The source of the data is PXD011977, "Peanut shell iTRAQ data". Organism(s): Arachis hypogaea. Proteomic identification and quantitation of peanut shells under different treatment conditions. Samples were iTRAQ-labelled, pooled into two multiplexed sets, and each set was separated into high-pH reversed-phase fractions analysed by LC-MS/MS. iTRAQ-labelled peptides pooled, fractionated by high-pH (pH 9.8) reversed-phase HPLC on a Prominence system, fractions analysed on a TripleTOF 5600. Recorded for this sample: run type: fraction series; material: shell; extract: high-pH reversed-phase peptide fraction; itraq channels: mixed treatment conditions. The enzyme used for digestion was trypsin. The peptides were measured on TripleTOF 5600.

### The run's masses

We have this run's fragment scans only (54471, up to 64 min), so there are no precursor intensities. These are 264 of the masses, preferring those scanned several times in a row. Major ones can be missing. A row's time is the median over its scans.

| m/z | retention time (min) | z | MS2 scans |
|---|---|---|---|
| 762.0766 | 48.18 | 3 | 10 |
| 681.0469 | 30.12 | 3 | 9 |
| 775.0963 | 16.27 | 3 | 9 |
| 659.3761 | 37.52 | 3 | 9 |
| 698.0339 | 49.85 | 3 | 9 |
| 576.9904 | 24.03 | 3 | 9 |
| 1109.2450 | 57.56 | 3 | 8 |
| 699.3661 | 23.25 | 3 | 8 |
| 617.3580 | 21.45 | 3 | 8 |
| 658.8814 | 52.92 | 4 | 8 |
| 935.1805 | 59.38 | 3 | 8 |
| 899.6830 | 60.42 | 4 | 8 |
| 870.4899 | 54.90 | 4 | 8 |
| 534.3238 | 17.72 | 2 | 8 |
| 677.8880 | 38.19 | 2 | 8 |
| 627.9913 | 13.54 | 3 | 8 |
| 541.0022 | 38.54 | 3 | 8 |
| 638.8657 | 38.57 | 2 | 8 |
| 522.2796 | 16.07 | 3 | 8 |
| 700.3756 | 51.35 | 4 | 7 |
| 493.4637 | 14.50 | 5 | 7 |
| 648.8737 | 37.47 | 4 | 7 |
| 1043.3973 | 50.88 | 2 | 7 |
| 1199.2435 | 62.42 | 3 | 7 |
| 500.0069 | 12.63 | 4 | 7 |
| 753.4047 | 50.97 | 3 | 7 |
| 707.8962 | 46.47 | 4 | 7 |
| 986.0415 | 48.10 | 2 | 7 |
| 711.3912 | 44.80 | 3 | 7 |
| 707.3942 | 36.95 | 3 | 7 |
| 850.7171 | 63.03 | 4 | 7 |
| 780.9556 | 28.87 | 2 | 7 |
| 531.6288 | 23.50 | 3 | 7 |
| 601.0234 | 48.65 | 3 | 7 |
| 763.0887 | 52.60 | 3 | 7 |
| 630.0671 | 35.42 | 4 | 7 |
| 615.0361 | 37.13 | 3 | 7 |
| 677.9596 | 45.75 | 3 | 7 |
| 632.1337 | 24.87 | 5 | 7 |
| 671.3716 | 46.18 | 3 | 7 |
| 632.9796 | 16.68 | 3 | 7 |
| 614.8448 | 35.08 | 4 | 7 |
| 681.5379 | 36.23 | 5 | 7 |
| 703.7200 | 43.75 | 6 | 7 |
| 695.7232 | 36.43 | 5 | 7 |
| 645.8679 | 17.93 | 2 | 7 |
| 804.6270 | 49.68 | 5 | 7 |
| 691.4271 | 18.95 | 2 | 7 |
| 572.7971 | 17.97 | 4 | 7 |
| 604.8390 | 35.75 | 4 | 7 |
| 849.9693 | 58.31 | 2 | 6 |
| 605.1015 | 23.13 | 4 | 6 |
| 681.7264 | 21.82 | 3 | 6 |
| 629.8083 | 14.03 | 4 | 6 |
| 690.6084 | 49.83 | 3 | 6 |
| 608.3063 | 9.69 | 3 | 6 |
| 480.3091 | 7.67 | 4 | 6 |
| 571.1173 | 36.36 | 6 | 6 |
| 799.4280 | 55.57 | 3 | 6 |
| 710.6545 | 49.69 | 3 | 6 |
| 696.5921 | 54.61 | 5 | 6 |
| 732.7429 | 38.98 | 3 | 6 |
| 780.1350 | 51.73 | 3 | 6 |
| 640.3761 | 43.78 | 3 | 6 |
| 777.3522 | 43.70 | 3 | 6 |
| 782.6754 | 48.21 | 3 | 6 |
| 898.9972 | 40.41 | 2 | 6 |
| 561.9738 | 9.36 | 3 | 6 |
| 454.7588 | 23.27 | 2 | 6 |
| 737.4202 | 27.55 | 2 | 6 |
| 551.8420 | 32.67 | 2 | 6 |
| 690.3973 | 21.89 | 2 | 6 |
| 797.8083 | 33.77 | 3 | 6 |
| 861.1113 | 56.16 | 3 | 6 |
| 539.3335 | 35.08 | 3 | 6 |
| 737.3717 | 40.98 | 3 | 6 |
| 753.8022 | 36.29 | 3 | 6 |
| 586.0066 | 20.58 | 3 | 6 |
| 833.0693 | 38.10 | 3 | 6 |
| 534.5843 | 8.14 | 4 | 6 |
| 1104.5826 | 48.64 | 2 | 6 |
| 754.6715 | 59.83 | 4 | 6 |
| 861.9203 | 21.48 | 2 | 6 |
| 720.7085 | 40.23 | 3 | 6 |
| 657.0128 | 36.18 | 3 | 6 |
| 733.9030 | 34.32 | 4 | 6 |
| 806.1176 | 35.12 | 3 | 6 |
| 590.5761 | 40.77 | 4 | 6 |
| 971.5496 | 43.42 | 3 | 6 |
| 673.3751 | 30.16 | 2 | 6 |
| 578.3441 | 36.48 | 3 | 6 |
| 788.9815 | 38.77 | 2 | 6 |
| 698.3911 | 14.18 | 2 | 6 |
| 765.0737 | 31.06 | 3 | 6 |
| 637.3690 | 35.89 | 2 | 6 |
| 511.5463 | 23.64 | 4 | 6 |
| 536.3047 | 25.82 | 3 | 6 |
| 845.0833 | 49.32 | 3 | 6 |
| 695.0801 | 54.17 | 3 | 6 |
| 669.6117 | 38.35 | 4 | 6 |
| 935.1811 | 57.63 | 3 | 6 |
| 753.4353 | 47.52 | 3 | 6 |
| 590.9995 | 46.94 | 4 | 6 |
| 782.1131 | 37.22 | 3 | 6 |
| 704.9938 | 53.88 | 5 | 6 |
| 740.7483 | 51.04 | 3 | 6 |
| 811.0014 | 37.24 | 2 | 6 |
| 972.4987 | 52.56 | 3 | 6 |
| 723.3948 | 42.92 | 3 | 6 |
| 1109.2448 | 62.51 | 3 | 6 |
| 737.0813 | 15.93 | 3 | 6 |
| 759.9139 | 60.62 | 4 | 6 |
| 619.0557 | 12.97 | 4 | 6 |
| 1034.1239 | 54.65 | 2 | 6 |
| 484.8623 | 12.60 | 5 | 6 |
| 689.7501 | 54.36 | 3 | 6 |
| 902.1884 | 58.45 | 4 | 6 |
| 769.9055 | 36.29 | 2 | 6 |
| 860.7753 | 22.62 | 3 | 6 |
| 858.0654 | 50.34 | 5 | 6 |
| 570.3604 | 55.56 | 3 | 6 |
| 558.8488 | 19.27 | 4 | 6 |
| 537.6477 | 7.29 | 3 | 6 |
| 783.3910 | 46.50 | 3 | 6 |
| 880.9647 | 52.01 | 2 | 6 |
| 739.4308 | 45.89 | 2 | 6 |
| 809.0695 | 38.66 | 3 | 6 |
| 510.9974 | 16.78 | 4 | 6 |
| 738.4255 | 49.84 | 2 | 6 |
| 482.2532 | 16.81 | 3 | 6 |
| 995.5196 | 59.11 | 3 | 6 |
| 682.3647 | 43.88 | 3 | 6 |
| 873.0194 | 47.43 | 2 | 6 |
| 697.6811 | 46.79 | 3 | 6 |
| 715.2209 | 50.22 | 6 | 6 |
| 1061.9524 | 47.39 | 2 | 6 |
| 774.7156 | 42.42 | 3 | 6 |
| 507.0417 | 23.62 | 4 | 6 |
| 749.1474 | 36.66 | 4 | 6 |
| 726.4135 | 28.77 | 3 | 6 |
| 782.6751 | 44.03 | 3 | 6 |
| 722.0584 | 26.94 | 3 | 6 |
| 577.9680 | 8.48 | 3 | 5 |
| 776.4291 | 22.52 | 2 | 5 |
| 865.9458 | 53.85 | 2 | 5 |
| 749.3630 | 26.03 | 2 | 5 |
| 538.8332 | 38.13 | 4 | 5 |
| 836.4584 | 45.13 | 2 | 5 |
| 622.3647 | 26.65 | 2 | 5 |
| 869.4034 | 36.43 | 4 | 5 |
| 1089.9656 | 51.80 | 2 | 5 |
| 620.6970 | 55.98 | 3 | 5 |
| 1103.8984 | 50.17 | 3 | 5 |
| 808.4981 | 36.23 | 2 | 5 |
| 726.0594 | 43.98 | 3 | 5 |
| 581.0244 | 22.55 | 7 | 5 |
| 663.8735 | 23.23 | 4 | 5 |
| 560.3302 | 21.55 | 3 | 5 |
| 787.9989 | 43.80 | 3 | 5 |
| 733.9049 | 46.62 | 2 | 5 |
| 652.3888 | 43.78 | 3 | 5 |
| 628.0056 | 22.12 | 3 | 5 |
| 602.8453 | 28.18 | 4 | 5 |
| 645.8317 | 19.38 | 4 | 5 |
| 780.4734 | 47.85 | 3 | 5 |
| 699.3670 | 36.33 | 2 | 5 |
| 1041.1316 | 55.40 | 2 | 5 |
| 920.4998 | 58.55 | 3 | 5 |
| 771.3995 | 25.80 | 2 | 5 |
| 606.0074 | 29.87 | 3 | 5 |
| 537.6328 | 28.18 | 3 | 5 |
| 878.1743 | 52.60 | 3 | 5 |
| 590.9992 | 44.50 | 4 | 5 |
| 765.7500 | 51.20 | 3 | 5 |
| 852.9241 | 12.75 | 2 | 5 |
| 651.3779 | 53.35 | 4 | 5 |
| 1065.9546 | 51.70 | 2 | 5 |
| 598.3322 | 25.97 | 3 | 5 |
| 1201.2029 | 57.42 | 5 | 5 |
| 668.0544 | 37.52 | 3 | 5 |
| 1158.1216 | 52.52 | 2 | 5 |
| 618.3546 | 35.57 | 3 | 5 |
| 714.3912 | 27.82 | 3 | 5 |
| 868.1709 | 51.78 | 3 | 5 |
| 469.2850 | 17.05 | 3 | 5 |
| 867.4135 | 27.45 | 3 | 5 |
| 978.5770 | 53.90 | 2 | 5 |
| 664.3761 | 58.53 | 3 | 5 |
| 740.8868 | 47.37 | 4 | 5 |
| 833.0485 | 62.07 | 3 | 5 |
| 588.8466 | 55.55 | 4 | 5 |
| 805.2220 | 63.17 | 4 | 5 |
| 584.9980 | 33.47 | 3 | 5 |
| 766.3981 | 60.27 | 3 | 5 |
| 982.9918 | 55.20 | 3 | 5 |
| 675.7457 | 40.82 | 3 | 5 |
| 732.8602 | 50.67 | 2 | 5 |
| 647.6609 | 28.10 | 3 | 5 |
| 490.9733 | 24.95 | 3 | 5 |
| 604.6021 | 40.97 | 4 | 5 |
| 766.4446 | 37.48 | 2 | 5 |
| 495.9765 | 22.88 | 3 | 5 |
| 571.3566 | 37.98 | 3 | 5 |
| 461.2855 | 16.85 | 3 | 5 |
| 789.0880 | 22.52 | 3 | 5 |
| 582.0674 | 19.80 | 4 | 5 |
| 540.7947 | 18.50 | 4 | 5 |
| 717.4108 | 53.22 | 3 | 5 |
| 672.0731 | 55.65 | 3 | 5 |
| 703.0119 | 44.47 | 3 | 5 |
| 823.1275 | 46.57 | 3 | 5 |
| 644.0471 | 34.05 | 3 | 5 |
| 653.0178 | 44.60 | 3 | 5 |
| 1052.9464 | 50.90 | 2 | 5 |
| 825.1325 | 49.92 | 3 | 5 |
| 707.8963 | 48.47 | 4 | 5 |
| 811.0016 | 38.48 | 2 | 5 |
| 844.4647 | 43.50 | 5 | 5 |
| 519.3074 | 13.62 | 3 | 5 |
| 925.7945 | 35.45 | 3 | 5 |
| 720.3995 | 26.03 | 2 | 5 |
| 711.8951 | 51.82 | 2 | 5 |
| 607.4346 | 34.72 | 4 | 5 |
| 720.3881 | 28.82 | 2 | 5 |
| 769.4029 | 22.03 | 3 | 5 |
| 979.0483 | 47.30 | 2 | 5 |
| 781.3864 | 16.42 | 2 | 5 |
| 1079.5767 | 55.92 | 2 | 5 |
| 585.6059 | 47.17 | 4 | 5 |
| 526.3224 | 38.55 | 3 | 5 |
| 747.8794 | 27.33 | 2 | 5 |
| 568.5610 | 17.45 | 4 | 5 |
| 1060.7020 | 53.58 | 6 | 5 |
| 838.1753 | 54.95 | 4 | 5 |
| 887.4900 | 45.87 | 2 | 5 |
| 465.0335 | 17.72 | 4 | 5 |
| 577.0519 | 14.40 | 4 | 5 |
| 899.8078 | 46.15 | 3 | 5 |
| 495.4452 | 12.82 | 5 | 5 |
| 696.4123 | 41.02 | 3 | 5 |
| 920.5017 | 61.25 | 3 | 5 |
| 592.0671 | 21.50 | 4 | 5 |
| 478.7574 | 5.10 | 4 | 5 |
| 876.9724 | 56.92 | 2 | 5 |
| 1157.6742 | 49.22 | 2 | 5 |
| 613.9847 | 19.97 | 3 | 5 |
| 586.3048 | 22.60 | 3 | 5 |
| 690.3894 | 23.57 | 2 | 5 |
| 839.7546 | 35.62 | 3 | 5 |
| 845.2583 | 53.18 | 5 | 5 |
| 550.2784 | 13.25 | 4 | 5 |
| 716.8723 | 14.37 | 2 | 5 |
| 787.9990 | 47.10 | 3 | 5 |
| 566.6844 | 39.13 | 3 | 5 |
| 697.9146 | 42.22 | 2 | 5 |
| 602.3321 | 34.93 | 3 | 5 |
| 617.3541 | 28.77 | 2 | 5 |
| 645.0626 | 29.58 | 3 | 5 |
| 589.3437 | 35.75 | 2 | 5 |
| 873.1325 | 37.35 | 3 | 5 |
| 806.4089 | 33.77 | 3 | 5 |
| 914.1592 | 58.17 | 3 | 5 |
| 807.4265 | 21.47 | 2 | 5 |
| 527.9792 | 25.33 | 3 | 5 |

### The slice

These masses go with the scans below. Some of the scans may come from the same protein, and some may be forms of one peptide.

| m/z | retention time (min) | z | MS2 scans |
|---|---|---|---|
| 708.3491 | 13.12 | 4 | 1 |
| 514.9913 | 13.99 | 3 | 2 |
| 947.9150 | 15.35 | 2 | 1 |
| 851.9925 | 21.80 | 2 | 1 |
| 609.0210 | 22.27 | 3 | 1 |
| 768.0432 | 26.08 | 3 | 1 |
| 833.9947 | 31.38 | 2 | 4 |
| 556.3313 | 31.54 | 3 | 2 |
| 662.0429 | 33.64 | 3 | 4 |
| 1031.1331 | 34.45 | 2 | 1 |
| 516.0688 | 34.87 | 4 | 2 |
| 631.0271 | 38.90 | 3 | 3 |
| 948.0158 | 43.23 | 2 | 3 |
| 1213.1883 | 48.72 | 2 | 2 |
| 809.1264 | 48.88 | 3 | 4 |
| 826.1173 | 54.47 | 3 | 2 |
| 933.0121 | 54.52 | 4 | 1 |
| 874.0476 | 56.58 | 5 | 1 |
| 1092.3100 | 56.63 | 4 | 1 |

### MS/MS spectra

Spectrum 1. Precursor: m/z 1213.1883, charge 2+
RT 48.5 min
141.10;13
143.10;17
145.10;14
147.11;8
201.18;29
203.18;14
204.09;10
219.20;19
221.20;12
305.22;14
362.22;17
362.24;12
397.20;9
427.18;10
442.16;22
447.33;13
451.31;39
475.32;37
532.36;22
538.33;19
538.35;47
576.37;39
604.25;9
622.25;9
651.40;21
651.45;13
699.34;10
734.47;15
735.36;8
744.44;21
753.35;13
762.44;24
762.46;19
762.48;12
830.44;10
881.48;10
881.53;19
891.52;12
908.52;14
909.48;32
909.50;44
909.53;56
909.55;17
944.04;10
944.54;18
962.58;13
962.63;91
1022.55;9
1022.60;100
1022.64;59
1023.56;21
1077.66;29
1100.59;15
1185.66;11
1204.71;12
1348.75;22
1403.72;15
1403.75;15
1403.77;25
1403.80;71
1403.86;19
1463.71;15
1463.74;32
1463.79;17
Peak identities: {"538.35": "y2 +SK(itraq8)", "962.63": "y6", "1077.66": "y7 +D", "1403.77": "y10 +PND", "362.24": "b1 +(itraq8)-G", "475.32": "b2 +L", "576.37": "b3 +T", "762.44": "b4 +W", "909.50": "b5 +F", "1022.60": "b6 +I", "1463.74": "b10", "1023.56": "y15-H2O++", "744.44": "b4-H2O", "891.52": "b5-H2O", "447.33": "a2", "442.16": "int(PNDD)"}
Candidate: (itraq8)-GLTWFIPNDDPTLISK(itraq8)
Conf.: 99%

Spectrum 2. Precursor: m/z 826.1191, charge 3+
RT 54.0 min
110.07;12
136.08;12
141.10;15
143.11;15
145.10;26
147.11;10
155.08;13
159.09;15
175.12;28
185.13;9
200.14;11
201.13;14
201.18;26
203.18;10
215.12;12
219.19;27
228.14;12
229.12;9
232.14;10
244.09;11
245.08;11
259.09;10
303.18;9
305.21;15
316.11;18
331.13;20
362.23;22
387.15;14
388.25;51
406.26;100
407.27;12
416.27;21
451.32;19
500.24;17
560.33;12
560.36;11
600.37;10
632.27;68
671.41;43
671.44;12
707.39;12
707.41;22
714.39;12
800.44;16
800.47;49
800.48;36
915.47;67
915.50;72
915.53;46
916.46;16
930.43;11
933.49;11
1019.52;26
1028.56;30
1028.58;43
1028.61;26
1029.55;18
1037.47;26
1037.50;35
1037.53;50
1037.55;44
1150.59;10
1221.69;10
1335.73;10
Peak identities: {"175.12": "y1 +R", "232.14": "y2 +G", "303.18": "y3 +A", "416.27": "y4 +L", "600.37": "y6 +AI", "671.41": "y7 +A", "800.47": "y8 +E", "915.50": "y9 +N(deam)", "1028.58": "y10 +L", "406.26": "b1 +(itraq8)-T", "560.33": "b3 +PG", "707.41": "b4 +F", "1037.53": "b8", "1150.59": "b9 +L", "215.12": "y2-NH3", "1019.52": "b8-H2O", "244.09": "int(GAD)", "316.11": "int(N(deam)EA)", "331.13": "int(SGAD)", "387.15": "int(N(deam)EAA)"}
Candidate: (itraq8)-TPGFSGADLANLLN(deam)EAAILAGR
Conf.: 99%

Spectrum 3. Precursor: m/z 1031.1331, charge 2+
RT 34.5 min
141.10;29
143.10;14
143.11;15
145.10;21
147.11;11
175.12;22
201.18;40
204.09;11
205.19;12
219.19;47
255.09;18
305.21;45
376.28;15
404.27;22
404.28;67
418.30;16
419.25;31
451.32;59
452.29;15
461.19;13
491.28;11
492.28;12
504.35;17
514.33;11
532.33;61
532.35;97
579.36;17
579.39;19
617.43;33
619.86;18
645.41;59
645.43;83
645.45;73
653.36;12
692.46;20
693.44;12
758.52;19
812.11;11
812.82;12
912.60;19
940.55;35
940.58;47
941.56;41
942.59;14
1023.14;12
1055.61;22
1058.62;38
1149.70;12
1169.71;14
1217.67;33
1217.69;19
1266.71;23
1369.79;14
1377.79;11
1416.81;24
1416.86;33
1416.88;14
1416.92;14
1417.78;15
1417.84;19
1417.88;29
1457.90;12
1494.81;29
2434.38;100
Peak identities: {"451.32": "y1 +K(itraq8)", "692.46": "y3 +LQ", "1149.70": "y7", "1416.86": "y10 +PGL", "404.28": "b1 +(itraq8)-V", "532.33": "b2 +Q", "645.43": "b3 +L", "1369.79": "b10", "514.33": "b2-H2O", "376.28": "a1", "504.35": "a2", "617.43": "a3", "305.21": "intact tag"}
Candidate: (itraq8)-VQLPGLSQELLQK(itraq8)
Conf.: 98%

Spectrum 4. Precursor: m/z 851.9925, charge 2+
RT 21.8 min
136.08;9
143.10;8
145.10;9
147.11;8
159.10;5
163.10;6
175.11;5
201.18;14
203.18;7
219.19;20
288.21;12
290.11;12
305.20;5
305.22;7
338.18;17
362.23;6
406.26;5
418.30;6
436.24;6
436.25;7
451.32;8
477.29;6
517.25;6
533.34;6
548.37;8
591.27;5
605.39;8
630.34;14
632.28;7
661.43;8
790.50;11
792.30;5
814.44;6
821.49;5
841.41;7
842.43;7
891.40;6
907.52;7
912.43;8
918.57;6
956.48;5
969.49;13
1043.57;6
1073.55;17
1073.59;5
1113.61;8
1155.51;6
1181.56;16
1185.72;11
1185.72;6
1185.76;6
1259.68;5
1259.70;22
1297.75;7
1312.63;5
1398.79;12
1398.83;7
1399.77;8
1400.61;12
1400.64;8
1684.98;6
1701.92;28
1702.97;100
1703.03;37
Peak identities: {"1113.61": "y10", "1297.75": "y12 +AI", "406.26": "b1 +(itraq8)-T", "661.43": "b4 +AIA", "1702.97": "p", "136.08": "Imm-Y"}
Candidate: (itraq8)-TAIAPVNPSYLPR
Conf.: 40%
Not ruled out: anything else - 60%

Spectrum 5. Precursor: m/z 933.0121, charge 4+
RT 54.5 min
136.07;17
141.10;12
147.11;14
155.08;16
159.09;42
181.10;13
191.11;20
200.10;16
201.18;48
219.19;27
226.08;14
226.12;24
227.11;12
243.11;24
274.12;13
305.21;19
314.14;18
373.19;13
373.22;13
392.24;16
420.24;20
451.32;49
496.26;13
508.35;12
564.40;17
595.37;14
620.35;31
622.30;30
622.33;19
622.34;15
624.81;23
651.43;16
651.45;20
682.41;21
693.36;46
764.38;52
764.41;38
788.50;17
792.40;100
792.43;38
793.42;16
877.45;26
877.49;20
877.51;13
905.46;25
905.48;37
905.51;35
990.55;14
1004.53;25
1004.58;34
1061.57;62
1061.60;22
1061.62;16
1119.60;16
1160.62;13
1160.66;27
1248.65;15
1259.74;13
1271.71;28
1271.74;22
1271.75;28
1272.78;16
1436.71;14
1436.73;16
Peak identities: {"451.32": "y1 +K(itraq8)", "564.40": "y2 +I", "651.43": "y3 +S", "788.50": "y4 +H", "392.24": "y7+++ +VTW", "1271.74": "y8 +P", "620.35": "b3 +(itraq8)-SID", "792.40": "b5 +GD", "905.48": "b6 +L", "1004.58": "b7 +V", "1061.57": "b8 +G", "1160.66": "b9 +V", "1259.74": "b10 +V", "764.41": "a5", "877.49": "a6", "314.14": "int(AQN)", "373.19": "int(SWV)", "159.09": "Imm-W", "305.21": "intact tag"}
Candidate: (itraq8)-SIDGDLVGVVGDSWVLEAQNVPVTWHSIK(itraq8)
Conf.: 90%

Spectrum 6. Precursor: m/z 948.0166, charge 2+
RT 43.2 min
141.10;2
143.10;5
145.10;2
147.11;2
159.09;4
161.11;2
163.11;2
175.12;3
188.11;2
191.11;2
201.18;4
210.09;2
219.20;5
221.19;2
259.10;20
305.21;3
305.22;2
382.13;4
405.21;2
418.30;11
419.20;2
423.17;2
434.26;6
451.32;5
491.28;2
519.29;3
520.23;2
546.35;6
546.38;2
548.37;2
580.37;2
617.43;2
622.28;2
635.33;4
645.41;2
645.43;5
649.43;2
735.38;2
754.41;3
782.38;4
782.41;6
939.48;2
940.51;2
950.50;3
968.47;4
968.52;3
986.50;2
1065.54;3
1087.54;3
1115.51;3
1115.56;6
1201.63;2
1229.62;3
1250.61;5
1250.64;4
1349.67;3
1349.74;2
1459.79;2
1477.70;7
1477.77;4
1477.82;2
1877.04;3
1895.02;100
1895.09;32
Peak identities: {"175.12": "y1 +R", "519.29": "y5", "1250.61": "y11", "1349.67": "y12 +V", "1477.70": "y13 +Q", "418.30": "b1 +(itraq8)-L", "546.35": "b2 +Q", "645.43": "b3 +V", "617.43": "a3", "1895.02": "p", "159.09": "Imm-W"}
Candidate: (itraq8)-LQVWDTLSESAVSR
Conf.: 90%

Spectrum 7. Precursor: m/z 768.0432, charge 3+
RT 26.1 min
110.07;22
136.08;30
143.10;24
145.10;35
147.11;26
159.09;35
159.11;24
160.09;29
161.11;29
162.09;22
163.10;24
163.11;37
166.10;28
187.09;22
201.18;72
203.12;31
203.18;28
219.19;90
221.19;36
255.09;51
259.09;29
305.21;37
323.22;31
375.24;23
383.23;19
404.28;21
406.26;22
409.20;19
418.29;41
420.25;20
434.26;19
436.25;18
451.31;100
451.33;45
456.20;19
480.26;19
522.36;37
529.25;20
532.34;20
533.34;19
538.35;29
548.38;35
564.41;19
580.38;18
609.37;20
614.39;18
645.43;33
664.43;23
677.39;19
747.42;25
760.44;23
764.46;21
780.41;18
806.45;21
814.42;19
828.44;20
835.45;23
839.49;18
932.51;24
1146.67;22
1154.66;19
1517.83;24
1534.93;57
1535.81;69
Peak identities: {"420.25": "b1 +(itraq8)-D", "136.08": "Imm-Y", "305.21": "intact tag"}
Candidate: (itraq8)-DIADDGVEIDSC(cam)YALPSR isolated at M+2
Conf.: 35%
Not ruled out: anything else - 65%

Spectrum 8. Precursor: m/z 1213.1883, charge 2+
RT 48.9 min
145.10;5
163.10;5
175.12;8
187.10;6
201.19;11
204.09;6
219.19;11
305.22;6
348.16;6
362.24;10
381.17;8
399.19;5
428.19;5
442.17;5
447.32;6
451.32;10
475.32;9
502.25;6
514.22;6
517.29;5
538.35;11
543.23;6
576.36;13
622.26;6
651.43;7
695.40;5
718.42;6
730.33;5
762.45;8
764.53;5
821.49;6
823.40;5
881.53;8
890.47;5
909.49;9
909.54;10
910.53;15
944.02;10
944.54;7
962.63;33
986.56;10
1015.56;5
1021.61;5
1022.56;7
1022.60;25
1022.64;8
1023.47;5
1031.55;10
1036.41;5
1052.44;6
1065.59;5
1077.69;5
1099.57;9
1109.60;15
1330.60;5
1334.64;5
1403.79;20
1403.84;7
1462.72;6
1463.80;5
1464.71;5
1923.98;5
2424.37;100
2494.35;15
Same precursor as scan 1 and at about the same time. Recurring here: scan 1's b1, b2, b3, b4, b6, y2, y6 and y10.
Peak identities: {"451.32": "y1 +K(itraq8)", "538.35": "y2 +S", "651.43": "y3 +I", "764.53": "y4 +L", "962.63": "y6 +PT", "1403.79": "y10", "362.24": "b1 +(itraq8)-G", "475.32": "b2 +L", "576.36": "b3 +T", "762.45": "b4 +W", "1022.60": "b6 +FI", "447.32": "a2"}
Candidate: (itraq8)-GLTWFIPNDDPTLISK(itraq8)
Conf.: 99%

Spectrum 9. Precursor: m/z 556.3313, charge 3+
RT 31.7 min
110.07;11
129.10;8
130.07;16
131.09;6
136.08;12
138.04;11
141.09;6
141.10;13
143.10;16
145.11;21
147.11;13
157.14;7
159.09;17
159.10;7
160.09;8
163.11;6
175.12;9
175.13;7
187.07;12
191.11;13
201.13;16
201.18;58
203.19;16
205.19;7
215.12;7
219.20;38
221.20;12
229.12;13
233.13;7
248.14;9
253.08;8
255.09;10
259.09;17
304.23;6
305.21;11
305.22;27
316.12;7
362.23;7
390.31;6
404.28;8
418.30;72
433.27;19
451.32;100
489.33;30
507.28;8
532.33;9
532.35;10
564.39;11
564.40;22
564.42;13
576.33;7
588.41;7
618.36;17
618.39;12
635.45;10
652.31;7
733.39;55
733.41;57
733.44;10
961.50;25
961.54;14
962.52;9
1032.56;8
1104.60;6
Peak identities: {"451.32": "y1 +K(itraq8)", "564.40": "y2 +I", "418.30": "b1 +(itraq8)-L", "489.33": "b2 +A", "733.41": "b4 +ED", "961.50": "b6 +ID", "1032.56": "b7 +A", "305.21": "intact tag"}
Candidate: (itraq8)-LAEDIDAAIK(itraq8)
Conf.: 99%

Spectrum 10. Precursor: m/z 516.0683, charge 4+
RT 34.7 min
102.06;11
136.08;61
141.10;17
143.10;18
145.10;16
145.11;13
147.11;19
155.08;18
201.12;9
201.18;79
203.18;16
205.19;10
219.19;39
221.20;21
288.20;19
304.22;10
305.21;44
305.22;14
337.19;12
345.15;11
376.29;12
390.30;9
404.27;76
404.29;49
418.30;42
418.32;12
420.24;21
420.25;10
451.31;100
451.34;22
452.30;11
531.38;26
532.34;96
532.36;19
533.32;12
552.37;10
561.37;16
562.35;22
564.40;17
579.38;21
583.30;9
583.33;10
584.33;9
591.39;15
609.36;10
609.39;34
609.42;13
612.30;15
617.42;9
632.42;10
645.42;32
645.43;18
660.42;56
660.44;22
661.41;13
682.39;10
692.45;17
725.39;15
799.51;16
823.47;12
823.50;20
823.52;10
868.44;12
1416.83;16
The same neutral mass as scan 3, at another charge and at about the same time. Recurring here: that scan's b1, b2, y1, y3 and y10.
Peak identities: {"451.31": "y1 +K(itraq8)", "579.38": "y2 +Q", "692.45": "y3 +L", "1416.83": "y10", "404.27": "b1 +(itraq8)-V", "532.34": "b2 +Q", "645.42": "b3 +L", "799.51": "b5 +PG", "562.35": "y2-NH3", "376.29": "a1", "617.42": "a3", "305.21": "intact tag"}
Candidate: (itraq8)-VQLPGLSQELLQK(itraq8)
Conf.: 99%

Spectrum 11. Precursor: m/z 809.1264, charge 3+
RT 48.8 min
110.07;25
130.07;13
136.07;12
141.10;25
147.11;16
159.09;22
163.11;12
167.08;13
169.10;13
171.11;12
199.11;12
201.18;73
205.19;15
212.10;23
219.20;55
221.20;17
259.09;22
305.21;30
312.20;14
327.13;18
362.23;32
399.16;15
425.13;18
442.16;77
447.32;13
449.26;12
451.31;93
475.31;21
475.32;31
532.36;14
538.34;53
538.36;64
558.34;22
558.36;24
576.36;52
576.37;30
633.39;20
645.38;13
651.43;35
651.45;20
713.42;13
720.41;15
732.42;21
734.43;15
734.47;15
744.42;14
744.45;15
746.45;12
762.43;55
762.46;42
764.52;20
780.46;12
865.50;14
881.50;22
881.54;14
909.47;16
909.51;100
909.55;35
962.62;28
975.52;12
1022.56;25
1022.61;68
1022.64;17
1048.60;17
Same neutral mass as scan 1, in a different charge state and at about the same time. Recurring here: scan 1's b1, b2, b3, b5, b6, y2 and y6.
Peak identities: {"451.31": "y1 +K(itraq8)", "538.34": "y2 +S", "651.43": "y3 +I", "764.52": "y4 +L", "962.62": "y6 +PT", "362.23": "b1 +(itraq8)-G", "475.32": "b2 +L", "576.37": "b3 +T", "762.46": "b4 +W", "909.51": "b5 +F", "1022.61": "b6 +I", "558.36": "b3-H2O", "447.32": "a2", "312.20": "int(PTL)", "159.09": "Imm-W", "305.21": "intact tag"}
Candidate: (itraq8)-GLTWFIPNDDPTLISK(itraq8)
Conf.: 99%

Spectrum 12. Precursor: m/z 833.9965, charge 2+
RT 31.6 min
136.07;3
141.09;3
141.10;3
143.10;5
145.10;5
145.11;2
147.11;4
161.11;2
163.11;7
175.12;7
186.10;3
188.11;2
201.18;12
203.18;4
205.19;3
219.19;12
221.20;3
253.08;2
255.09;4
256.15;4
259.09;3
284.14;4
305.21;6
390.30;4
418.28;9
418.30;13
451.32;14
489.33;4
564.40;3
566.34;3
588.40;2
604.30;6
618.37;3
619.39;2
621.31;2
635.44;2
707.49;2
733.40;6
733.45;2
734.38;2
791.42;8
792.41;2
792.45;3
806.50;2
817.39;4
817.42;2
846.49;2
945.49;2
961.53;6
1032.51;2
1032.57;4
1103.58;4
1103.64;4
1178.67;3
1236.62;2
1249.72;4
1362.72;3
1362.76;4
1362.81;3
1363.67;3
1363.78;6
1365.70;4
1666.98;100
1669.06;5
Same neutral mass as scan 9, at another charge and at about the same time. Recurring here: scan 9's b1, b2, b4, b6, y1 and y2.
Peak identities: {"451.32": "y1 +K(itraq8)", "564.40": "y2 +I", "635.44": "y3 +A", "1178.67": "y8", "1249.72": "y9 +A", "418.30": "b1 +(itraq8)-L", "489.33": "b2 +A", "618.37": "b3 +E", "733.40": "b4 +D", "846.49": "b5 +I", "961.53": "b6 +D", "1103.58": "b8 +AA", "1032.57": "y7-NH3", "390.30": "a1", "1666.98": "p", "305.21": "intact tag"}
Candidate: (itraq8)-LAEDIDAAIK(itraq8)
Conf.: 99%

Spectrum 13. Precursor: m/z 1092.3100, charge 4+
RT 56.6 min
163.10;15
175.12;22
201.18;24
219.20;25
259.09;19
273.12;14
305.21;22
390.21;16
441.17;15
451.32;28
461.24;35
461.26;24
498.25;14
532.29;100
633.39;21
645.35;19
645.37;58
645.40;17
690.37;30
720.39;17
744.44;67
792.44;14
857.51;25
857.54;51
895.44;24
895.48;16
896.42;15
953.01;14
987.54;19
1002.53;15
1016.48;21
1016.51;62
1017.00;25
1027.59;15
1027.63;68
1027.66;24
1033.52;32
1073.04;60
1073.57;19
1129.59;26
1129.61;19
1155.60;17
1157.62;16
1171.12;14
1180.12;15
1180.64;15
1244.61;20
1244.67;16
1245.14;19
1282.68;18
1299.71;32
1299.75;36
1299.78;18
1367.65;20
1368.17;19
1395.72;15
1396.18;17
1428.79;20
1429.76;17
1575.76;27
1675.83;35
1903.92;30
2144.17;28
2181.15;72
Peak identities: {"175.12": "y1 +R", "390.21": "y3 +TN", "461.24": "y4 +A", "532.29": "y5 +A", "645.37": "y6 +I", "744.44": "y7 +V", "857.51": "y8 +I", "1027.63": "y10 +GI", "1299.75": "y13 +GNT", "1428.79": "y14 +E", "633.39": "b4", "1033.52": "b9", "1575.76": "b13", "895.44": "b15++ +TL", "1903.92": "b16 +N", "1016.51": "b17++ +Q", "1073.04": "b18++ +L", "1129.59": "b19++ +L", "1180.12": "b20++ +T", "1244.61": "b21++ +E", "1367.65": "b23++ +MD", "1396.18": "b24++ +G", "1171.12": "b20-H2O++", "273.12": "int(GNT)", "305.21": "intact tag"}
Candidate: (itraq8)-GTGIGGGNDEREQTLNQLLTEMDGFEGNTGIIVIAATNR
Conf.: 99%

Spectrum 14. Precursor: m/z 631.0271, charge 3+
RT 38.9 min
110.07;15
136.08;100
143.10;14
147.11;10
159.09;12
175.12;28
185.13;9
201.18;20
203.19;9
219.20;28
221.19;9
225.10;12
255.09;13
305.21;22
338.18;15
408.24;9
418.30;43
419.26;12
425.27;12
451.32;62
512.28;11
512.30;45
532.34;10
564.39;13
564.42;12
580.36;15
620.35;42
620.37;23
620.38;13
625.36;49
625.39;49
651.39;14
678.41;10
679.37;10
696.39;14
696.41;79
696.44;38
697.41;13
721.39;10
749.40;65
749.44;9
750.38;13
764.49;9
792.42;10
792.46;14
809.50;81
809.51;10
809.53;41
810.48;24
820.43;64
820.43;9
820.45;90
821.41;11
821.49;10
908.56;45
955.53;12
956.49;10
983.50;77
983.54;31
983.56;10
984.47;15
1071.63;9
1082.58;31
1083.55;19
Peak identities: {"175.12": "y1 +R", "425.27": "y3 +HI", "512.30": "y4 +S", "625.39": "y5 +L", "696.41": "y6 +A", "809.50": "y7 +I", "908.56": "y8 +V", "1071.63": "y9 +Y", "418.30": "b1 +(itraq8)-L", "620.35": "b3 +SD", "749.40": "b4 +E", "820.43": "b5 +A", "983.50": "b6 +Y", "1082.58": "b7 +V", "408.24": "y3-NH3", "678.41": "y6-H2O", "792.46": "y7-NH3", "338.18": "int(LSH)", "110.07": "Imm-H", "136.08": "Imm-Y", "305.21": "intact tag"}
Candidate: (itraq8)-LSDEAYVIALSHIR
Conf.: 99%

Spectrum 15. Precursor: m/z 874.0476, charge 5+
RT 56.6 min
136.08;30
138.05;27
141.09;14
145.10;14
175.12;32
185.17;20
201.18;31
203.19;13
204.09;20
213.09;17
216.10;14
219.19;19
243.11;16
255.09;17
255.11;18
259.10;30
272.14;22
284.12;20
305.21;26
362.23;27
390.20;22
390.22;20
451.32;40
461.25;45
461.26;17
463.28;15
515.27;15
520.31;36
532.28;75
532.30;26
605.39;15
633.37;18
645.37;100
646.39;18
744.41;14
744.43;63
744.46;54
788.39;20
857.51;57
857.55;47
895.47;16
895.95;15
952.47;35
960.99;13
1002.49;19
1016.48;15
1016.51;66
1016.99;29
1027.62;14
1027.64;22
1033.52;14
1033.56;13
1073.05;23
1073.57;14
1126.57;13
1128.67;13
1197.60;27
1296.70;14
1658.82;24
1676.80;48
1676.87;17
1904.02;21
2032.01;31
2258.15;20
Same neutral mass as scan 13, at another charge and at about the same time. Shared peaks include scan 13's b18++, y1, y4, y5, y6, y7, y8 and y10.
Peak identities: {"175.12": "y1 +R", "390.20": "y3 +TN", "461.25": "y4 +A", "532.28": "y5 +A", "645.37": "y6 +I", "744.43": "y7 +V", "857.51": "y8 +I", "1027.62": "y10 +GI", "1128.67": "y11 +T", "362.23": "b1 +(itraq8)-G", "463.28": "b2 +T", "520.31": "b3 +G", "1033.52": "b9", "788.39": "b13++", "1676.80": "b14 +T", "952.47": "b16++ +LN", "2032.01": "b17 +Q", "1016.51": "b17++", "1073.05": "b18++ +L", "2258.15": "b19 +L", "272.14": "y2-NH3", "1016.48": "b9-NH3", "1658.82": "b14-H2O", "216.10": "int(NT)", "305.21": "intact tag"}
Candidate: (itraq8)-GTGIGGGNDEREQTLNQLLTEMDGFEGNTGIIVIAATNR
Conf.: 99%

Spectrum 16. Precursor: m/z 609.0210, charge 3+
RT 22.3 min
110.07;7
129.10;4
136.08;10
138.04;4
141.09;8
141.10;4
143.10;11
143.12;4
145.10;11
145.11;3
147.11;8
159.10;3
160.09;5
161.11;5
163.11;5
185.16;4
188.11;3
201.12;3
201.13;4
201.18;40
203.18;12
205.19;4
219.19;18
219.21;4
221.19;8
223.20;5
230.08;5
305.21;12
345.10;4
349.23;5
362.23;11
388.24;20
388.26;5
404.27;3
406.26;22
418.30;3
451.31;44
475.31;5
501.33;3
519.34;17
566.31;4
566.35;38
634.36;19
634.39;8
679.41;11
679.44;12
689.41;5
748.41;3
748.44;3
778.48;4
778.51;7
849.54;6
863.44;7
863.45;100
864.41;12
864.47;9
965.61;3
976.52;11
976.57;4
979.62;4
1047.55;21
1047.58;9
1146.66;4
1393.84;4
Peak identities: {"451.31": "y1 +K(itraq8)", "566.35": "y2 +D", "679.44": "y3 +I", "778.51": "y4 +V", "849.54": "y5 +A", "406.26": "b1 +(itraq8)-T", "519.34": "b2 +I", "634.36": "b3 +D", "748.41": "b4 +N", "863.45": "b5 +D", "976.52": "b6 +I", "1047.55": "b7 +A", "501.33": "b2-H2O", "345.10": "int(DND)", "305.21": "intact tag"}
Candidate: (itraq8)-TIDNDIAVIDK(itraq8)
Conf.: 99%

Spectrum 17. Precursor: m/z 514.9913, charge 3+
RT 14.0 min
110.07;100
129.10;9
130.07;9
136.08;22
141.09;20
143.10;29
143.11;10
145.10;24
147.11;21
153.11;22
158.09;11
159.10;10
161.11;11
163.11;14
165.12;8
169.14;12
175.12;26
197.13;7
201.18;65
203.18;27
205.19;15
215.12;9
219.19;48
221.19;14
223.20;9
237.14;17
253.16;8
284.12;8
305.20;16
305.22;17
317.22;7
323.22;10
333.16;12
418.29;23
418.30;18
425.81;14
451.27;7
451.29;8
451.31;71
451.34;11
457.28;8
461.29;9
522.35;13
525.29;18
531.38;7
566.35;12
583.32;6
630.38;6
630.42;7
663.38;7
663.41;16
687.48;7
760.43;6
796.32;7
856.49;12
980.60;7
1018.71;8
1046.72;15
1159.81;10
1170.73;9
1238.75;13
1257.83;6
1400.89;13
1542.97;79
Peak identities: {"175.12": "y1 +R", "856.49": "y8", "418.30": "b1 +(itraq8)-I", "531.38": "b2 +L", "687.48": "b3 +R", "457.28": "b5++ +PE", "1170.73": "b8 +GTV", "158.09": "y1-NH3", "1542.97": "p"}
Candidate: (itraq8)-ILRPEGTVVVR
Conf.: 70%
Not ruled out: anything else - 30%

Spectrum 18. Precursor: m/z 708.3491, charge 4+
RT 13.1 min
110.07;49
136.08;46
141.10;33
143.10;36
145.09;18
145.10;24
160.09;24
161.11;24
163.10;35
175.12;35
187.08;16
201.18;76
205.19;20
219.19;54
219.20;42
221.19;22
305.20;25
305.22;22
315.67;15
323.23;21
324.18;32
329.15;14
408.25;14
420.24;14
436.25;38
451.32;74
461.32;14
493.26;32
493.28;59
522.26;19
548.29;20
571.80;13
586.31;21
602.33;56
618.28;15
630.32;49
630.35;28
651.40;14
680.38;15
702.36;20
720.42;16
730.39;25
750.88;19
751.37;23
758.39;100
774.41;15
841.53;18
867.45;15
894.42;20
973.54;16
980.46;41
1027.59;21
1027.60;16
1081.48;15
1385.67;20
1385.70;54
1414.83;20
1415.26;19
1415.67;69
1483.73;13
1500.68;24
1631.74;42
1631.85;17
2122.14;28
Peak identities: {"175.12": "y1 +R", "841.53": "y4 +SFK(itraq8)", "1027.59": "y6 +GE", "1385.70": "y10", "1631.74": "y12 +MN(deam)", "894.42": "y14++ +GV", "980.46": "y16++ +GN(deam)", "436.25": "b1 +(itraq8)-M", "493.28": "b2 +G", "630.32": "b3 +H", "315.67": "b3++", "758.39": "b4 +Q", "522.26": "b7++ +IGN(deam)", "408.25": "a1", "602.33": "a3", "730.39": "a4", "110.07": "Imm-H"}
Candidate: (itraq8)-MGHQIGN(deam)GVMN(deam)GGEDGESFK(itraq8)R
Conf.: 95%

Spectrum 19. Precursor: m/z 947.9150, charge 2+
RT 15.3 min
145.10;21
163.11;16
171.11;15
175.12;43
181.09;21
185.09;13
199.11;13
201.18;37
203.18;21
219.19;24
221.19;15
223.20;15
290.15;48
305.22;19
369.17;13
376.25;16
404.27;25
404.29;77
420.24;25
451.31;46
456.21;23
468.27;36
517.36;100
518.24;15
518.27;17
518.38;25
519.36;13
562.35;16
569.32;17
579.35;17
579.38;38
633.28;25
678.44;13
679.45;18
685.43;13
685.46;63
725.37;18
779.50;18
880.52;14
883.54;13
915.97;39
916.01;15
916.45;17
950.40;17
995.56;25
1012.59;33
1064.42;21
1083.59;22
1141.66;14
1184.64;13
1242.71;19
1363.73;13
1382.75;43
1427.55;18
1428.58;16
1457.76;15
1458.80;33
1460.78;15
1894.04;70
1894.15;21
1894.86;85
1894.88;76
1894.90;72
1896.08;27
Peak identities: {"175.12": "y1 +R", "290.15": "y2 +D", "518.27": "y4 +ID", "633.28": "y5 +D", "1064.42": "y9", "1427.55": "y12 +TFD", "468.27": "b1 +(itraq8)-Y", "569.32": "b2 +T"}
Candidate: (itraq8)-YTFDDSNDDIDDR
Conf.: 90%

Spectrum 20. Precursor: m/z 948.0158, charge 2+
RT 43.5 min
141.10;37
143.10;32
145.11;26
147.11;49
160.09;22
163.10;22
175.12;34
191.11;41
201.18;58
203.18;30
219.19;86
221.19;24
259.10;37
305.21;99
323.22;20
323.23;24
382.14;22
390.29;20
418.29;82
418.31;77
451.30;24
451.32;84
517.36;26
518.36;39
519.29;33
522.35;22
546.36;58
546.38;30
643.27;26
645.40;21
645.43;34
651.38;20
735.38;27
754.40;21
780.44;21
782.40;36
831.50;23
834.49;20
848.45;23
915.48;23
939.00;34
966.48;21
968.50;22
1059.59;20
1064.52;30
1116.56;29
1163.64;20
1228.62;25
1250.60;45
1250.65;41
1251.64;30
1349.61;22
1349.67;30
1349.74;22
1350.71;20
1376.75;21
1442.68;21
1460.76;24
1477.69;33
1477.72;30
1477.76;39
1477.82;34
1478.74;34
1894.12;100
Same precursor as scan 6 and at about the same time. Shared peaks include that scan's b1, b2, b3, y1, y5, y11, y12 and y13.
Peak identities: {"175.12": "y1 +R", "519.29": "y5", "735.38": "y7 +SE", "848.45": "y8 +L", "1064.52": "y10 +DT", "1250.60": "y11 +W", "1349.67": "y12 +V", "1477.72": "y13 +Q", "418.29": "b1 +(itraq8)-L", "546.36": "b2 +Q", "645.43": "b3 +V", "831.50": "b4 +W", "1376.75": "b9", "518.36": "a2", "939.00": "p-H2O++", "305.21": "intact tag"}
Candidate: (itraq8)-LQVWDTLSESAVSR
Conf.: 99%

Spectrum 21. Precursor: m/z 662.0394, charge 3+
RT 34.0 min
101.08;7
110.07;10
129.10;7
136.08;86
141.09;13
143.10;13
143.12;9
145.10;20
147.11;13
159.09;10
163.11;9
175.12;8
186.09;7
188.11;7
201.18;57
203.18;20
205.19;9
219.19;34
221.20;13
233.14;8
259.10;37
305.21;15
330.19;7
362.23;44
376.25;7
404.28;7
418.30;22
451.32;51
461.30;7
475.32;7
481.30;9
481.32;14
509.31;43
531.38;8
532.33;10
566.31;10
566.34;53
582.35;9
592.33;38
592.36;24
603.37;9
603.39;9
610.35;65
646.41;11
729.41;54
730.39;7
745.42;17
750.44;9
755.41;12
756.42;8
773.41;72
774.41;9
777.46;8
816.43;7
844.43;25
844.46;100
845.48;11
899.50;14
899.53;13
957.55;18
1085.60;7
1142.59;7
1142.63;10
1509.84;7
Peak identities: {"451.32": "y1 +K(itraq8)", "566.34": "y2 +D", "729.41": "y3 +Y", "899.50": "y5 +GI", "362.23": "b1 +(itraq8)-G", "509.31": "b2 +F", "610.35": "b3 +T", "773.41": "b4 +Y", "844.46": "b5 +A", "957.55": "b6 +L", "1085.60": "b7 +Q", "1142.63": "b8 +G", "592.33": "b3-H2O", "755.41": "b4-H2O", "582.35": "a3", "745.42": "a4", "136.08": "Imm-Y", "305.21": "intact tag"}
Candidate: (itraq8)-GFTYALQGIYDK(itraq8)
Conf.: 99%

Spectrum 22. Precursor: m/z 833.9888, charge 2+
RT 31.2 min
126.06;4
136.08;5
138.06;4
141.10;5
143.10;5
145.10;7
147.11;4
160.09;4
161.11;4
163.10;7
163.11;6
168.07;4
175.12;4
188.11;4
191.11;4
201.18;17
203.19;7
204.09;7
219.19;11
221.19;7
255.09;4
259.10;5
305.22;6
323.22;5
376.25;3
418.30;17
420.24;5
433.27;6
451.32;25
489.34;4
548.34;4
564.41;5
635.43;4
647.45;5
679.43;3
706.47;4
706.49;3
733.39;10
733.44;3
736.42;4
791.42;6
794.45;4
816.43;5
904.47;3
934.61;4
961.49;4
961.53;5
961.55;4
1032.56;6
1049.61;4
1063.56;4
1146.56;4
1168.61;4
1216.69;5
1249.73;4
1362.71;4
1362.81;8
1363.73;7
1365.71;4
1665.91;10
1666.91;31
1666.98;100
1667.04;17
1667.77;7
The same neutral mass as scan 9, at another charge. Shared peaks include scan 9's b1, b2, b7, y1 and y2.
Peak identities: {"451.32": "y1 +K(itraq8)", "564.41": "y2 +I", "635.43": "y3 +A", "706.47": "y4 +A", "1049.61": "y7 +DID", "418.30": "b1 +(itraq8)-L", "489.34": "b2 +A", "733.39": "b4 +ED", "961.53": "b6 +ID", "1032.56": "b7 +A", "1216.69": "b9 +AI", "1666.98": "p", "305.22": "intact tag"}
Candidate: (itraq8)-LAEDIDAAIK(itraq8)
Conf.: 99%

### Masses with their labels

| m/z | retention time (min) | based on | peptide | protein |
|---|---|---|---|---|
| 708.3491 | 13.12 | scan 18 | (itraq8)-MGHQIGN(deam)GVMN(deam)GGEDGESFK(itraq8)R | RRM domain-containing protein (A0A445CVI8) |
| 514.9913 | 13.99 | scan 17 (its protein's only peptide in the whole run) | (itraq8)-ILRPEGTVVVR (uncertain) | Methyltransferase (A0A445ADS3), if the peptide is right (rests on one peptide) |
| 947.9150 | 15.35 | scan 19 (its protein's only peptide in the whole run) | (itraq8)-YTFDDSNDDIDDR | U5 small nuclear ribonucleoprotein TSSC4 (A0A444YS29) (rests on one peptide) |
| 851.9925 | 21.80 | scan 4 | (itraq8)-TAIAPVNPSYLPR (only a guess) | RRM domain-containing protein (A0A445CVI8), if the peptide is right |
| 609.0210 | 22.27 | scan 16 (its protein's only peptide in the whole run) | (itraq8)-TIDNDIAVIDK(itraq8) | PFK (rests on one peptide) |
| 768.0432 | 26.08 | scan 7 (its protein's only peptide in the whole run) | (itraq8)-DIADDGVEIDSC(cam)YALPSR isolated at M+2 (only a guess) | U5 small nuclear ribonucleoprotein TSSC4 (A0A444YS29), if the peptide is right (rests on one peptide) |
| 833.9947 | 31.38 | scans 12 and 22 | (itraq8)-LAEDIDAAIK(itraq8) | a variant or close relative of AAA+ ATPase domain-containing protein (A0A445DM32) |
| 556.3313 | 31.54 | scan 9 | (itraq8)-LAEDIDAAIK(itraq8) | a variant or close relative of AAA+ ATPase domain-containing protein (A0A445DM32) |
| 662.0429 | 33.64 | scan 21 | (itraq8)-GFTYALQGIYDK(itraq8) | glucan endo-1,3-beta-D-glucosidase (A0A445DBB9) |
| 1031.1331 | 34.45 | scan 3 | (itraq8)-VQLPGLSQELLQK(itraq8) | a variant or close relative of AAA+ ATPase domain-containing protein (A0A445DM32) |
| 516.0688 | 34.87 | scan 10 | (itraq8)-VQLPGLSQELLQK(itraq8) | a variant or close relative of AAA+ ATPase domain-containing protein (A0A445DM32) |
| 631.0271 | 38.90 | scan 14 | (itraq8)-LSDEAYVIALSHIR | AAA+ ATPase domain-containing protein (A0A445DM32) |
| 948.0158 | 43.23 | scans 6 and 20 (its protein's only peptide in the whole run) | (itraq8)-LQVWDTLSESAVSR | Uncharacterized protein (A0A445ACE1) (rests on one peptide) |
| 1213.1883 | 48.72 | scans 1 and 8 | (itraq8)-GLTWFIPNDDPTLISK(itraq8) | a variant or close relative of AAA+ ATPase domain-containing protein (A0A445DM32) |
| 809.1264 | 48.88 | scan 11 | (itraq8)-GLTWFIPNDDPTLISK(itraq8) | a variant or close relative of AAA+ ATPase domain-containing protein (A0A445DM32) |
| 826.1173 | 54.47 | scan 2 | (itraq8)-TPGFSGADLANLLN(deam)EAAILAGR | AAA+ ATPase domain-containing protein (A0A445DM32) |
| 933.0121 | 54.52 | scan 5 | (itraq8)-SIDGDLVGVVGDSWVLEAQNVPVTWHSIK(itraq8) | glucan endo-1,3-beta-D-glucosidase (A0A445DBB9) |
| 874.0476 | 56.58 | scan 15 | (itraq8)-GTGIGGGNDEREQTLNQLLTEMDGFEGNTGIIVIAATNR | AAA+ ATPase domain-containing protein (A0A445DM32) |
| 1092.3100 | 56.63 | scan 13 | (itraq8)-GTGIGGGNDEREQTLNQLLTEMDGFEGNTGIIVIAATNR | AAA+ ATPase domain-containing protein (A0A445DM32) |

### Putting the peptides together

- Scans 1, 2, 3, 8, 9, 10, 11, 12, 13, 14, 15 and 22: 6 peptides of AAA+ ATPase domain-containing protein (Ahy_A03g010386, A0A445DM32) or of its close relatives.
- Scans 5 and 21: 2 peptides of glucan endo-1,3-beta-D-glucosidase (Ahy_A04g017529, A0A445DBB9). These scans cover residues 283-311 and 627-638 of its 667 residues.